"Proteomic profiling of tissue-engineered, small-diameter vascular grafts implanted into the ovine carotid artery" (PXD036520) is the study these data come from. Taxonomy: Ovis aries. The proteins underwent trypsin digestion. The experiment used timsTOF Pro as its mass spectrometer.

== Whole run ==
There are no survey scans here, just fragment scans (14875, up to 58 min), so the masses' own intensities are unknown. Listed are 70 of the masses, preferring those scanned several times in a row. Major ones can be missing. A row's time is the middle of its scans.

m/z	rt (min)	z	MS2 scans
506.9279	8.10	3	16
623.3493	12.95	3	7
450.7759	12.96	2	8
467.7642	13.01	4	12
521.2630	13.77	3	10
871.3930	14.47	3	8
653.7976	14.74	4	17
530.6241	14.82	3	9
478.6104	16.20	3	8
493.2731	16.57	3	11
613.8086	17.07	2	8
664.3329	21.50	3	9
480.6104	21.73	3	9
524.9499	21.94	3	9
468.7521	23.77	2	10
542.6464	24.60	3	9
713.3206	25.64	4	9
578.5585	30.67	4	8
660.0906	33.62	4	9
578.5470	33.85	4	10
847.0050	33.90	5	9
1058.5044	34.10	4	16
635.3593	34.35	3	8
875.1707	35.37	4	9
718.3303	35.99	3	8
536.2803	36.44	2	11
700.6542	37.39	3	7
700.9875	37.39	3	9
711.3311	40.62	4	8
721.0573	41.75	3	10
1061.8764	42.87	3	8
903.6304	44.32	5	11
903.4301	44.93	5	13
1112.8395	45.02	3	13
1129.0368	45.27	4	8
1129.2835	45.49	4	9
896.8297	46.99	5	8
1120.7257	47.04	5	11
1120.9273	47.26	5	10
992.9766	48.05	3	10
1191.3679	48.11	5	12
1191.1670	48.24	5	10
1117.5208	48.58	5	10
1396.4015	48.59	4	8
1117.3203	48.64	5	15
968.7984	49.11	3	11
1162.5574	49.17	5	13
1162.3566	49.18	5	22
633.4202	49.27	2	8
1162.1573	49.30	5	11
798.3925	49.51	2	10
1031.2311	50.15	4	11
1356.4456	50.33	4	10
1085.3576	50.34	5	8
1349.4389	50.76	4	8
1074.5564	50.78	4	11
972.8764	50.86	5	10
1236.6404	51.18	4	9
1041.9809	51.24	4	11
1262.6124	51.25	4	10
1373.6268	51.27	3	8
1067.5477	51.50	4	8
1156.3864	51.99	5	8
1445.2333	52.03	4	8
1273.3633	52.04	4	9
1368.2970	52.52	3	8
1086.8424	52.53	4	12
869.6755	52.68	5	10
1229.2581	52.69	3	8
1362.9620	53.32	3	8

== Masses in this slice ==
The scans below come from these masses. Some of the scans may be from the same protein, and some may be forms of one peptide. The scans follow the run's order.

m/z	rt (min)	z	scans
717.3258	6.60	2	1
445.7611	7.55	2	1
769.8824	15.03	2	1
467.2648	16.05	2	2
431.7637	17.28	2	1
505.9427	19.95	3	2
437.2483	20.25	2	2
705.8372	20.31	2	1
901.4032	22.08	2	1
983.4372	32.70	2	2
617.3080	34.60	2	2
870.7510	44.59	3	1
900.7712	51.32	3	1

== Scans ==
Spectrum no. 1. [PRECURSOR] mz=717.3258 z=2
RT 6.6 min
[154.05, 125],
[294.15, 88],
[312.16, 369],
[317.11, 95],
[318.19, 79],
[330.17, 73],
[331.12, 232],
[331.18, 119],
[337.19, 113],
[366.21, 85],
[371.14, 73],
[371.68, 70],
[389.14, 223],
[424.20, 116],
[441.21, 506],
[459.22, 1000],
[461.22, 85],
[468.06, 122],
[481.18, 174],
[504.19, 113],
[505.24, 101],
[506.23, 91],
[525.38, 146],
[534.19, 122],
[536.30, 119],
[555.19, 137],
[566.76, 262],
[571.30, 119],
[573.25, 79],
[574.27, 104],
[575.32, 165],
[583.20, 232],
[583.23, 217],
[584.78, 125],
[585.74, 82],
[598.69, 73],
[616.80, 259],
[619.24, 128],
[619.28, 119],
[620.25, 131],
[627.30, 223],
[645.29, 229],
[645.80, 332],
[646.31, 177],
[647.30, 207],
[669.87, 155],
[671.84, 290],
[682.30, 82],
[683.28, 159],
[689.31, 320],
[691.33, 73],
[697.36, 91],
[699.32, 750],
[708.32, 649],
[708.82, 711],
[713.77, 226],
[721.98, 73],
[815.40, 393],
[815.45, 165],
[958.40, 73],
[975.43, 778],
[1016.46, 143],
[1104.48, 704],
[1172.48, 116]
Assigned peaks: 312.16: b4-H2O, 330.17: b4, 441.21: b5-H2O, 459.22: b5, 505.24: y4, 616.80: y10(2+), 619.24: b6, 619.28: y5, 645.29: y11(2+), 645.80: y11(2+) iso1, 699.32: y6-NH3, 708.32: precursor-H2O(2+), 708.82: precursor-NH3(2+), 815.40: y7, 958.40: y8-NH3, 975.43: y8, 1016.46: b10, 1104.48: y9
Call: GSGKEC[Carbamidomethyl]VPNSNER
Match confidence: probable
Protein: Signal recognition particle receptor subunit beta (JEQ12_001804, A0A836AQP3)

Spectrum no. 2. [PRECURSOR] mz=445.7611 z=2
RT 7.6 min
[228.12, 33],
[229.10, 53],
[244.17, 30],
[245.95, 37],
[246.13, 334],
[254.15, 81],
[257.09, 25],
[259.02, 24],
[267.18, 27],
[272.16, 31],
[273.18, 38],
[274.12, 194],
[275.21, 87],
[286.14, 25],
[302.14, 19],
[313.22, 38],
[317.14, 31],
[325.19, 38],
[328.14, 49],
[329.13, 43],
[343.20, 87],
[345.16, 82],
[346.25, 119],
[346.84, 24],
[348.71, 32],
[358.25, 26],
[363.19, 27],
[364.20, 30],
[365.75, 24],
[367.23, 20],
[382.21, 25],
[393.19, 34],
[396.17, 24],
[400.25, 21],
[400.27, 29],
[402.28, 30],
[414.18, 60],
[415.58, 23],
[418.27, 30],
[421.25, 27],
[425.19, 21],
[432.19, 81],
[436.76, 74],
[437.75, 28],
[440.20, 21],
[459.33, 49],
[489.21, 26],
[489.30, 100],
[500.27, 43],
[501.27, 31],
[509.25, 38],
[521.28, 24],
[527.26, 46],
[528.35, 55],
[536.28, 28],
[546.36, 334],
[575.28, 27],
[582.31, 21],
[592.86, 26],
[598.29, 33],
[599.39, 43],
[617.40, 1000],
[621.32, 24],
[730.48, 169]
Assigned peaks: 246.13: a2, 254.15: LAS-H2O internal, 272.16: LAS internal, 274.12: b2, 275.21: y2, 343.20: ASIA internal, 345.16: b3, 346.25: y3, 364.20: b7-NH3(2+), 365.75: y7(2+), 400.25: SIAK internal, 414.18: b4-H2O, 432.19: b4, 436.76: precursor-H2O(2+), 459.33: y4, 527.26: b5-H2O, 528.35: y5-H2O, 546.36: y5, 599.39: y6-H2O, 617.40: y6, 730.48: y7
Call: C[Carbamidomethyl]LASIAKK
Match confidence: confident
Protein: Signal recognition particle receptor subunit beta (JEQ12_001804, A0A836AQP3)

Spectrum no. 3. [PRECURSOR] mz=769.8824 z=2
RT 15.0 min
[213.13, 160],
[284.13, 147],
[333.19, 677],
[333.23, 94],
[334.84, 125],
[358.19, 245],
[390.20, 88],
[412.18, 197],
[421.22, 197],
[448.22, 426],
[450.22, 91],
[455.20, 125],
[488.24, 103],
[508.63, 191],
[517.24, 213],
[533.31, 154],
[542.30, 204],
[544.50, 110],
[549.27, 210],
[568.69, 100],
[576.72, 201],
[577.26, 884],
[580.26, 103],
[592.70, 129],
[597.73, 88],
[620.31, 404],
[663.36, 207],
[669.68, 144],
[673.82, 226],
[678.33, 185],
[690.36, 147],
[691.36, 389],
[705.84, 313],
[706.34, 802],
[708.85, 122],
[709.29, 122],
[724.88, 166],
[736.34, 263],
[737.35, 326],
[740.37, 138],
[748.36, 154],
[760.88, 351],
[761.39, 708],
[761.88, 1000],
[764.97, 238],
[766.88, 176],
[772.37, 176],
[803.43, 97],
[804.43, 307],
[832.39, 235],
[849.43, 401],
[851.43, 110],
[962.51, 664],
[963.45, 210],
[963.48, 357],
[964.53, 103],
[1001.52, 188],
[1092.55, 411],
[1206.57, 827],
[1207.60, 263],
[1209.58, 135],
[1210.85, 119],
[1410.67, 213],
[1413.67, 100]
Assigned peaks: 284.13: b3-NH3, 333.19: y3, 390.20: FEL internal, 448.22: b4, 577.26: b5, 673.82: b12-H2O(2+), 690.36: b6, 705.84: y12(2+), 736.34: y6, 760.88: precursor-H2O(2+), 761.39: precursor-NH3(2+), 803.43: b7, 832.39: y7-NH3, 849.43: y7, 962.51: y8, 963.45: b8, 1206.57: b10, 1410.67: y12
Call: KGDFELLC[Carbamidomethyl]KDGTR
Match confidence: confident
Protein: Signal recognition particle receptor subunit beta (JEQ12_001804, A0A836AQP3)

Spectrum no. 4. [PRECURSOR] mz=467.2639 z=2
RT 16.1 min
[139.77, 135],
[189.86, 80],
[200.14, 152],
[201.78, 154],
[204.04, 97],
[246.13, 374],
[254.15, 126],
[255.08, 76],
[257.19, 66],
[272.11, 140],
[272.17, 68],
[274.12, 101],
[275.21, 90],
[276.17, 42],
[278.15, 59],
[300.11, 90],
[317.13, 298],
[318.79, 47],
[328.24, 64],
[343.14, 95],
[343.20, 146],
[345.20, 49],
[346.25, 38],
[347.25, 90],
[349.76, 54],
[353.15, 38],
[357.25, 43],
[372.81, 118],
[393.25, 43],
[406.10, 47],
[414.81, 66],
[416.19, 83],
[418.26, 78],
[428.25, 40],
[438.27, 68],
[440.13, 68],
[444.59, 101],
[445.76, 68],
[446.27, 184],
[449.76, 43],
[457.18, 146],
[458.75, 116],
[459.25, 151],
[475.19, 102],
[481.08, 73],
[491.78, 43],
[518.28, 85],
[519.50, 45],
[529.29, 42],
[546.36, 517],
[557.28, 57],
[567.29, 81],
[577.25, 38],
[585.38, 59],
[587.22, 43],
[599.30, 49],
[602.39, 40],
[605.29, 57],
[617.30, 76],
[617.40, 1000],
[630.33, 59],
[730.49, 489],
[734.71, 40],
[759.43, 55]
Relative to scan 2, this peptide measures about 43.01 Da heavier. The peaks in common include scan 2's y2, y3, y5, y6 and y7. Moved by the same mass: that scan's b2 to 317.13, b4 to 475.19.
Assigned peaks: 204.04: b1, 275.21: y2, 317.13: b2, 328.24: y3-H2O, 343.20: ASIA internal, 346.25: y3, 457.18: b4-H2O, 458.75: precursor-NH3(2+), 475.19: b4, 546.36: y5, 617.40: y6, 730.49: y7
Call: [Carbamyl]-C[Carbamidomethyl]LASIAKK
Match confidence: probable
Protein: Signal recognition particle receptor subunit beta (JEQ12_001804, A0A836AQP3)

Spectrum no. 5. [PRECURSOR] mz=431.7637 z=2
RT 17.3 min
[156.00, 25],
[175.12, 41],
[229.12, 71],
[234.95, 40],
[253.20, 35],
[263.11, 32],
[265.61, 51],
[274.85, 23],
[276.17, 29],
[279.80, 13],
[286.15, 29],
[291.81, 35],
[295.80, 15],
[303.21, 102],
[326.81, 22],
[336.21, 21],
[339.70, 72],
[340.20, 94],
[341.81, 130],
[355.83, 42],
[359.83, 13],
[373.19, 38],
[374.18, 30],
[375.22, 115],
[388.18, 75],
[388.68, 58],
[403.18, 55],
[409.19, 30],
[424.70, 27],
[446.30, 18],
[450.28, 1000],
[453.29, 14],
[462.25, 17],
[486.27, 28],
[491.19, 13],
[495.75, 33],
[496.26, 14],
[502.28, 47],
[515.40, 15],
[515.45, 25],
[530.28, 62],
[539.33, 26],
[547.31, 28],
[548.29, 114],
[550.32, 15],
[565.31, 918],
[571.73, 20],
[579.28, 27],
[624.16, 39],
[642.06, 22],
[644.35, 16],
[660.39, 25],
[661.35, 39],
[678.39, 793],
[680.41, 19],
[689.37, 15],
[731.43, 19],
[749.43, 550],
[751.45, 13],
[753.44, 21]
Assigned peaks: 175.12: y1, 229.12: LD internal, 276.17: FK internal, 303.21: y2, 339.70: y5(2+), 375.22: y6(2+), 450.28: y3, 547.31: y4-H2O, 548.29: y4-NH3, 565.31: y4, 660.39: y5-H2O, 661.35: y5-NH3, 678.39: y5, 749.43: y6
Call: LALDFKR
Match confidence: confident
Protein: Galectin 3 (LGALS3, A0AC11BWA1)

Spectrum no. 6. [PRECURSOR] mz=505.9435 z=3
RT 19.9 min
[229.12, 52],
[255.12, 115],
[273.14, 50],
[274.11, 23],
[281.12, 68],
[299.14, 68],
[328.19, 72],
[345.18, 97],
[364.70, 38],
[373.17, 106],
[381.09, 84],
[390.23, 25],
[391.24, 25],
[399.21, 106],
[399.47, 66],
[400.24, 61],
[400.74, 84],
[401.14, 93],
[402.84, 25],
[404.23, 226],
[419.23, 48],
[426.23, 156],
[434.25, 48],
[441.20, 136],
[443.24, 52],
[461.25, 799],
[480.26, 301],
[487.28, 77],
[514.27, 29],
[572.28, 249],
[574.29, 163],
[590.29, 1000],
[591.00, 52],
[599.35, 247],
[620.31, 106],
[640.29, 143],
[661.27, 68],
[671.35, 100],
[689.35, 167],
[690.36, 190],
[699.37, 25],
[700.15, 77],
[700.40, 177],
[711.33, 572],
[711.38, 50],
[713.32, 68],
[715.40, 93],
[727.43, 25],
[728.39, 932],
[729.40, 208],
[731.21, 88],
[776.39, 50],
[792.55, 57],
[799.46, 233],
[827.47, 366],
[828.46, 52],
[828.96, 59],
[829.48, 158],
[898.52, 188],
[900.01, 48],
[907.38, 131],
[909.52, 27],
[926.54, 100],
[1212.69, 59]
Assigned peaks: 328.19: EVV internal, 345.18: y7(2+), 364.70: b6(2+), 373.17: VEGS internal, 404.23: y4, 443.24: y5-H2O, 461.25: y5, 572.28: y6-H2O, 590.29: y6, 599.35: b5, 671.35: b13(2+), 689.35: y7, 699.37: y13-NH3(2+), 700.40: a6, 728.39: b6, 799.46: a7, 827.47: b7, 909.52: b8-NH3, 926.54: b8
Call: TIRDLEVVEGSAAR
Match confidence: confident
Protein: Myosin light chain kinase, smooth muscle (JEQ12_001429, A0A836AQA7)

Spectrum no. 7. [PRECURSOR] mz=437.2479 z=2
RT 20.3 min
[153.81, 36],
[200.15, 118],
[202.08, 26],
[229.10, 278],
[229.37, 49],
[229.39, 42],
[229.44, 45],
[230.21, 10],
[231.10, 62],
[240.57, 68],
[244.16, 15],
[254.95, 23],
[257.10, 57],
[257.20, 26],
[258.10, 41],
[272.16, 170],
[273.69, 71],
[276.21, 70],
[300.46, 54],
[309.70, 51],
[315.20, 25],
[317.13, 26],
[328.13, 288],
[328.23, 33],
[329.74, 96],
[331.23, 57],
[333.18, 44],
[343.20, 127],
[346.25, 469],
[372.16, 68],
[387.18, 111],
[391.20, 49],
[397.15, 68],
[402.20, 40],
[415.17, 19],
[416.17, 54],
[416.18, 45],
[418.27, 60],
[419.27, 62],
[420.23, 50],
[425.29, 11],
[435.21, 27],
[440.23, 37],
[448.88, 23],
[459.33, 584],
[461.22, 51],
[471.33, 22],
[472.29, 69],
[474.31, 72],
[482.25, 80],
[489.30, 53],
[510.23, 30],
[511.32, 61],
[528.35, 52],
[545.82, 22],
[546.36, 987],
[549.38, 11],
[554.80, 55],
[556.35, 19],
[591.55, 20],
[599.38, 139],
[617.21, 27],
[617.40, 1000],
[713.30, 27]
Against scan 2, the neutral mass is about 17.03 Da lighter. Shared peaks include that scan's y3, y4, y5 and y6. Shifted by that mass: that scan's b2 to 257.10, b3 to 328.13, b4 to 415.17.
Assigned peaks: 229.10: a2, 257.10: b2, 257.20: y2-H2O, 272.16: LAS internal, 273.69: y5(2+), 328.13: b3, 328.23: y3-H2O, 346.25: y3, 397.15: b4-H2O, 415.17: b4, 459.33: y4, 510.23: b5-H2O, 528.35: y5-H2O, 546.36: y5, 599.38: y6-H2O, 617.40: y6
Call: C[Pyro-carbamidomethyl]LASIAKK
Match confidence: possible
Protein: Signal recognition particle receptor subunit beta (JEQ12_001804, A0A836AQP3), if the peptide is right

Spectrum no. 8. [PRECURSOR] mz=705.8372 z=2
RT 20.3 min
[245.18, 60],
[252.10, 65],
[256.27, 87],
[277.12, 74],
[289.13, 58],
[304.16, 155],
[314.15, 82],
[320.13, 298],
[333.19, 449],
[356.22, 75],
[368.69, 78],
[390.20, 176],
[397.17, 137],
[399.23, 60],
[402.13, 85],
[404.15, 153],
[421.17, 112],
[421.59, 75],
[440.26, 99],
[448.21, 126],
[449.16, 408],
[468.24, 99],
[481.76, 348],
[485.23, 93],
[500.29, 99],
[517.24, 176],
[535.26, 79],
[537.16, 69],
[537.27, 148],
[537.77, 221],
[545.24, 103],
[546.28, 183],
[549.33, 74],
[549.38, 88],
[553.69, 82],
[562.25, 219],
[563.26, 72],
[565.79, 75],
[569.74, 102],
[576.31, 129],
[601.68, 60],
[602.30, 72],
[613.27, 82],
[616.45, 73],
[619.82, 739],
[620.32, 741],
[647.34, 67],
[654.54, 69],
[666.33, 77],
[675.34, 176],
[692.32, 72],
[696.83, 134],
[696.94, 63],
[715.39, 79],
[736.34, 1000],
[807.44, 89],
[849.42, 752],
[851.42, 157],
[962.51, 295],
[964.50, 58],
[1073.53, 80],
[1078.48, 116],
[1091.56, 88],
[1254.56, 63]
Relative to scan 3, this peptide measures about 128.09 Da lighter. Recurring here: scan 3's y3, y6, y7 and y8. Moved by the same mass: scan 3's b4 to 320.13 (b3 here), b5 to 449.16 (b4 here), b7 to 675.34 (b6 here), b10 to 1078.48 (b9 here).
Assigned peaks: 277.12: FE internal, 289.13: C[Carbamidomethyl]K internal, 320.13: b3, 333.19: y3, 356.22: ELL internal, 390.20: FEL internal, 449.16: b4, 481.76: y8(2+), 537.27: y9-H2O(2+), 537.77: y9-NH3(2+), 546.28: y9(2+), 562.25: b5, 576.31: y5, 619.82: y10(2+), 620.32: y10(2+) iso1, 675.34: b6, 696.83: precursor-H2O(2+), 736.34: y6, 849.42: y7, 962.51: y8, 1073.53: y9-H2O, 1078.48: b9, 1091.56: y9
Call: GDFELLC[Carbamidomethyl]KDGTR
Match confidence: confident
Protein: Signal recognition particle receptor subunit beta (JEQ12_001804, A0A836AQP3)

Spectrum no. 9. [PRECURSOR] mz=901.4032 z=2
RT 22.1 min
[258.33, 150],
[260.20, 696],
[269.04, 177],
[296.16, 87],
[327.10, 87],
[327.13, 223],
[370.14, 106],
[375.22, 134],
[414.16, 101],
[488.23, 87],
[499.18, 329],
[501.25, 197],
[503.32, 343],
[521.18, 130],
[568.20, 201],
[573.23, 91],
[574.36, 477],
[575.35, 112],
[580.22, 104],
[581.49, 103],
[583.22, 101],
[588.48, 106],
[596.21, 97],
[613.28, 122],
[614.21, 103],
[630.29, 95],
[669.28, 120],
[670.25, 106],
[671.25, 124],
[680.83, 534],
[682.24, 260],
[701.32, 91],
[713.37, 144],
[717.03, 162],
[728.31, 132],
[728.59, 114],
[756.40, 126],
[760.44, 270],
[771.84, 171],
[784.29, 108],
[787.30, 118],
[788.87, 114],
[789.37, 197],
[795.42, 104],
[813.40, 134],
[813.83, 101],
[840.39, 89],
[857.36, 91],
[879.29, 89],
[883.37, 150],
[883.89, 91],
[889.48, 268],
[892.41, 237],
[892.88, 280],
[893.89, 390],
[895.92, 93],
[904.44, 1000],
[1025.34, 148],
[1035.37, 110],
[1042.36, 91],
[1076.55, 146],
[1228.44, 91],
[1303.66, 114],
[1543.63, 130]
Assigned peaks: 260.20: y2, 327.13: b3, 375.22: y3, 499.18: b5, 501.25: y8-NH3(2+), 503.32: y4, 574.36: y5, 680.83: y12(2+), 760.44: y6, 784.29: b8, 788.87: y14(2+), 789.37: y14(2+) iso1, 889.48: y7, 892.41: precursor-H2O(2+), 892.88: precursor-NH3(2+), 1025.34: b10-NH3, 1042.36: b10, 1228.44: b11
Call: [Gln->pyro-Glu]-QNTDGNNGEEWAKDLK
Match confidence: confident
Protein: Signal recognition particle receptor subunit beta (JEQ12_001804, A0A836AQP3)

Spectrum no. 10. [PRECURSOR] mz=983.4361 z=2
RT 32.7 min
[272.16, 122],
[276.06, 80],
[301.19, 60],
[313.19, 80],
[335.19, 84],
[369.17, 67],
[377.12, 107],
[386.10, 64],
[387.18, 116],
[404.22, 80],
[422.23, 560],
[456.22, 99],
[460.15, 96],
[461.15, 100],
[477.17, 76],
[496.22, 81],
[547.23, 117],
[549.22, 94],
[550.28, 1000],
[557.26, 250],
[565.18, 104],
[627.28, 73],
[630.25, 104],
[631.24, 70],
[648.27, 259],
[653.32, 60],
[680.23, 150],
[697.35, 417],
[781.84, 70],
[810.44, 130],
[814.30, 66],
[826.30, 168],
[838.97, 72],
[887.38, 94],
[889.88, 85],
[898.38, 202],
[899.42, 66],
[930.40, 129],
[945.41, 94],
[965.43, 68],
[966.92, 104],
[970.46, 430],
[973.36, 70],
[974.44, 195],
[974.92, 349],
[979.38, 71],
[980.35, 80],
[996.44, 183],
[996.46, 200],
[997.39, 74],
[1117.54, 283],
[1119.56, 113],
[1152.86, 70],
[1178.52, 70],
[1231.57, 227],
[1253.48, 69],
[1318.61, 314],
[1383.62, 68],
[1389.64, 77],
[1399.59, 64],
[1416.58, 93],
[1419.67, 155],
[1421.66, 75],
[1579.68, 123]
Assigned peaks: 272.16: b3, 335.19: y3, 369.17: b4-H2O, 377.12: TDC[Carbamidomethyl] internal, 387.18: b4, 404.22: y4-H2O, 422.23: y4, 547.23: b5, 550.28: y5, 630.25: b6-H2O, 648.27: b6, 697.35: y6, 781.84: y13-NH3(2+), 810.44: y7, 889.88: y15-NH3(2+), 898.38: y15(2+), 970.46: y8, 974.44: precursor-H2O(2+), 974.92: precursor-NH3(2+), 979.38: b9-NH3, 1117.54: y9, 1231.57: y10, 1318.61: y11, 1399.59: b12-NH3, 1416.58: b12, 1419.67: y12, 1579.68: y13
Call: AVTDC[Carbamidomethyl]TSNFC[Carbamidomethyl]LFQSTSK
Match confidence: confident
Protein: Signal recognition particle receptor subunit beta (JEQ12_001804, A0A836AQP3)

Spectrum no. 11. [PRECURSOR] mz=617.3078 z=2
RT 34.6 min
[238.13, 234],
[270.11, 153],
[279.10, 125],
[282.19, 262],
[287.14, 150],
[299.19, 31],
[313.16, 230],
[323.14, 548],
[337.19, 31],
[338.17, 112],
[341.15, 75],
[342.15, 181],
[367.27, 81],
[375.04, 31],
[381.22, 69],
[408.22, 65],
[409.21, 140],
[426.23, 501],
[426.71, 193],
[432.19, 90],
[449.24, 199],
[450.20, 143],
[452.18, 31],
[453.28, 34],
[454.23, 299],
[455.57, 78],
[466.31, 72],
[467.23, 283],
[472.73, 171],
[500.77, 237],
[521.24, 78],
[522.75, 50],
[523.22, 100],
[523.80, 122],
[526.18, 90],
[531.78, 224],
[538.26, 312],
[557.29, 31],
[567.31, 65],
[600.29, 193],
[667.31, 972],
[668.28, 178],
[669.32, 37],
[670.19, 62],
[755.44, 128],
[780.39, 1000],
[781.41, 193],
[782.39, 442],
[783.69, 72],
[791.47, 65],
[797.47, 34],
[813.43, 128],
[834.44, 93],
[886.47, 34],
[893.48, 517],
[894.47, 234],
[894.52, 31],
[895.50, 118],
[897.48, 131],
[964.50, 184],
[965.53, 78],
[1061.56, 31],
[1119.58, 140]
Assigned peaks: 270.11: b3, 287.14: y2-NH3, 323.14: b4-H2O, 341.15: b4, 450.20: y3-NH3, 454.23: b5, 467.23: y3, 521.24: y4-NH3, 538.26: y4, 567.31: b6, 667.31: y5, 780.39: y6, 893.48: y7, 964.50: y8, 1061.56: y9
Call: N[Deamidated]GPALLEAYER
Match confidence: probable
Protein: Drebrin-like protein (JEQ12_008135, A0A835ZPK4)

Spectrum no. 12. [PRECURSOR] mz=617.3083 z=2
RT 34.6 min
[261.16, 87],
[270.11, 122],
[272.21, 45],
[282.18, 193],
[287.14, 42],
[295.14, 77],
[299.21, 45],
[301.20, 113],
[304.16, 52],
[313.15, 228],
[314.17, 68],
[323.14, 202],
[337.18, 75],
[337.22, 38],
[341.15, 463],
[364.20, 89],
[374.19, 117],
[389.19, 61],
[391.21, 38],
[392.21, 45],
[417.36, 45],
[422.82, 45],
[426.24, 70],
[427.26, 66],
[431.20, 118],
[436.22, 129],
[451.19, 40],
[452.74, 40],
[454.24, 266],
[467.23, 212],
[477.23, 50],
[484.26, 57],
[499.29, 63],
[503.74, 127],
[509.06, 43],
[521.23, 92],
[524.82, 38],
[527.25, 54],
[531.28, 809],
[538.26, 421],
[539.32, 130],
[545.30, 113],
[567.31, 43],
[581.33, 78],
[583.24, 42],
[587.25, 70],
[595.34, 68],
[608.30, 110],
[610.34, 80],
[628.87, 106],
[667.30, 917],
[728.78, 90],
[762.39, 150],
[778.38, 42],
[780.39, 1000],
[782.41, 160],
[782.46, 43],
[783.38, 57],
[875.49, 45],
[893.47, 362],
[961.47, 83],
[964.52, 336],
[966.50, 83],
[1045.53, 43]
Same precursor as scan 11 and at about the same time. The peaks in common include that scan's b5, b6, y3, y4, y5, y6, y7 and y8.
Assigned peaks: 270.11: b3, 282.18: PAL internal, 287.14: y2-NH3, 304.16: y2, 313.15: a4, 314.17: LEA internal, 323.14: b4-H2O, 341.15: b4, 436.22: b5-H2O, 454.24: b5, 467.23: y3, 477.23: LEAY internal, 521.23: y4-NH3, 531.28: y9(2+), 538.26: y4, 539.32: a6, 567.31: b6, 595.34: PALLEA internal, 608.30: precursor-H2O(2+), 667.30: y5, 762.39: y6-H2O, 780.39: y6, 893.47: y7, 964.52: y8
Call: N[Deamidated]GPALLEAYER
Match confidence: confident
Protein: Drebrin-like protein (JEQ12_008135, A0A835ZPK4)

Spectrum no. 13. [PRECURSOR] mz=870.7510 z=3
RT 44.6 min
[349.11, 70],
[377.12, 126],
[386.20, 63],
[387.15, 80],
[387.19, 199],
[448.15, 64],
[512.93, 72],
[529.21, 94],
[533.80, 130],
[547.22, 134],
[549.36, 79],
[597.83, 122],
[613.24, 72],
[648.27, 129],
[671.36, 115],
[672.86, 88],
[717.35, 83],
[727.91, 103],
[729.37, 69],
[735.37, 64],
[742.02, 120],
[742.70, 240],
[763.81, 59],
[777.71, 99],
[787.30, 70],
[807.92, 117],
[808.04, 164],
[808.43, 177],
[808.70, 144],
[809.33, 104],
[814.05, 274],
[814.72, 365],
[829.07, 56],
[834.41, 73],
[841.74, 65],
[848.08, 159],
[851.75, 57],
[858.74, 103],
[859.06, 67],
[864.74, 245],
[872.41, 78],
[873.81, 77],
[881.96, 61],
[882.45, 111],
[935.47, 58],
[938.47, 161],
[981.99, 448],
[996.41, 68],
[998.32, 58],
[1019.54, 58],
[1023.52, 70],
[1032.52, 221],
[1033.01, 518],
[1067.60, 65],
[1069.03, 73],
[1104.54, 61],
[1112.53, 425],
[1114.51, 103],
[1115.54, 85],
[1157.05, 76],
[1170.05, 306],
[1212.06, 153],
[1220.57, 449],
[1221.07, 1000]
Against scan 10, the neutral mass is about 644.37 Da heavier. Recurring here: scan 10's b4, b5 and b6. Moved by the same mass, divided by the ion's charge: that scan's y15(2+) to 1220.57 (y20(2+) here).
Assigned peaks: 349.11: C[Carbamidomethyl]TS internal, 387.19: b4, 529.21: b5-H2O, 533.80: y9(2+), 547.22: b5, 597.83: y10(2+), 648.27: b6, 671.36: y11(2+), 727.91: y12(2+), 807.92: y13(2+), 808.43: y13(2+) iso1, 864.74: precursor-H2O(3+), 938.47: y15(2+), 981.99: y16(2+), 996.41: b9, 1023.52: y17-H2O(2+), 1032.52: y17(2+), 1033.01: y17(2+) iso1, 1112.53: y18(2+), 1170.05: y19(2+), 1212.06: y20-NH3(2+), 1220.57: y20(2+), 1221.07: y20(2+) iso1
Call: AVTDC[Carbamidomethyl]TSNFC[Carbamidomethyl]LFQSTSKDLLFR
Match confidence: confident
Protein: Signal recognition particle receptor subunit beta (JEQ12_001804, A0A836AQP3)

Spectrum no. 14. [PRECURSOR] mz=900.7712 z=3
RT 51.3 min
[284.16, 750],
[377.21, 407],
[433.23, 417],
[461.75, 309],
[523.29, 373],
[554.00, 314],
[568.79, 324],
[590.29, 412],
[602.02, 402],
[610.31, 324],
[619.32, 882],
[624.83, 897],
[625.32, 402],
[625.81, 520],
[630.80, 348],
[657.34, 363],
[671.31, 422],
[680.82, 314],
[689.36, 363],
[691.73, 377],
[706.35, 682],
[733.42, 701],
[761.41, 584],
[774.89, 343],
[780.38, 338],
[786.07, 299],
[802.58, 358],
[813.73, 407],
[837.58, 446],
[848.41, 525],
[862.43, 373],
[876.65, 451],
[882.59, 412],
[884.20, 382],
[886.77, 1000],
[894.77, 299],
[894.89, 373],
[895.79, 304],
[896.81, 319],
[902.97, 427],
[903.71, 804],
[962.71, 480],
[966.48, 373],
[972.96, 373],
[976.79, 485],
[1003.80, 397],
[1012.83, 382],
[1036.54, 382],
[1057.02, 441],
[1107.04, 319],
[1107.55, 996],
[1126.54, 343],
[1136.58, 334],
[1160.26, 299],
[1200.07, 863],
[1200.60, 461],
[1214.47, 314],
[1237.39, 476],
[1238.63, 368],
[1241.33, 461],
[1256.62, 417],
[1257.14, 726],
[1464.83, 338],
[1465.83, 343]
Assigned peaks: -
Call: no reliable match

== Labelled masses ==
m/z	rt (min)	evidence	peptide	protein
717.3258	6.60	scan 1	GSGKEC[Carbamidomethyl]VPNSNER	Signal recognition particle receptor subunit beta (A0A836AQP3)
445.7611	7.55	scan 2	C[Carbamidomethyl]LASIAKK	Signal recognition particle receptor subunit beta (A0A836AQP3)
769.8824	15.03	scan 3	KGDFELLC[Carbamidomethyl]KDGTR	Signal recognition particle receptor subunit beta (A0A836AQP3)
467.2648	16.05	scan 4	[Carbamyl]-C[Carbamidomethyl]LASIAKK	Signal recognition particle receptor subunit beta (A0A836AQP3)
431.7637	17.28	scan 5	LALDFKR	LGALS3
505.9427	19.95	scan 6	TIRDLEVVEGSAAR	Myosin light chain kinase, smooth muscle (A0A836AQA7)
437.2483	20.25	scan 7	C[Pyro-carbamidomethyl]LASIAKK (uncertain)	Signal recognition particle receptor subunit beta (A0A836AQP3), if the peptide is right
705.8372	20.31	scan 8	GDFELLC[Carbamidomethyl]KDGTR	Signal recognition particle receptor subunit beta (A0A836AQP3)
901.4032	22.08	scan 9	[Gln->pyro-Glu]-QNTDGNNGEEWAKDLK	Signal recognition particle receptor subunit beta (A0A836AQP3)
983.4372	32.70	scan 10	AVTDC[Carbamidomethyl]TSNFC[Carbamidomethyl]LFQSTSK	Signal recognition particle receptor subunit beta (A0A836AQP3)
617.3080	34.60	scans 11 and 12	N[Deamidated]GPALLEAYER	Drebrin-like protein (A0A835ZPK4)
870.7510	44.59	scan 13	AVTDC[Carbamidomethyl]TSNFC[Carbamidomethyl]LFQSTSKDLLFR	Signal recognition particle receptor subunit beta (A0A836AQP3)
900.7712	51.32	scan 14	no label	-

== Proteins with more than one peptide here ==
- Scans 1, 2, 3, 4, 8, 9, 10 and 13: 7 peptides of Signal recognition particle receptor subunit beta (JEQ12_001804, A0A836AQP3). These scans cover residues 1205-1217, 1244-1272, 1315-1336 and 1341-1348 of its 1662 residues. Scan 7 may belong here too.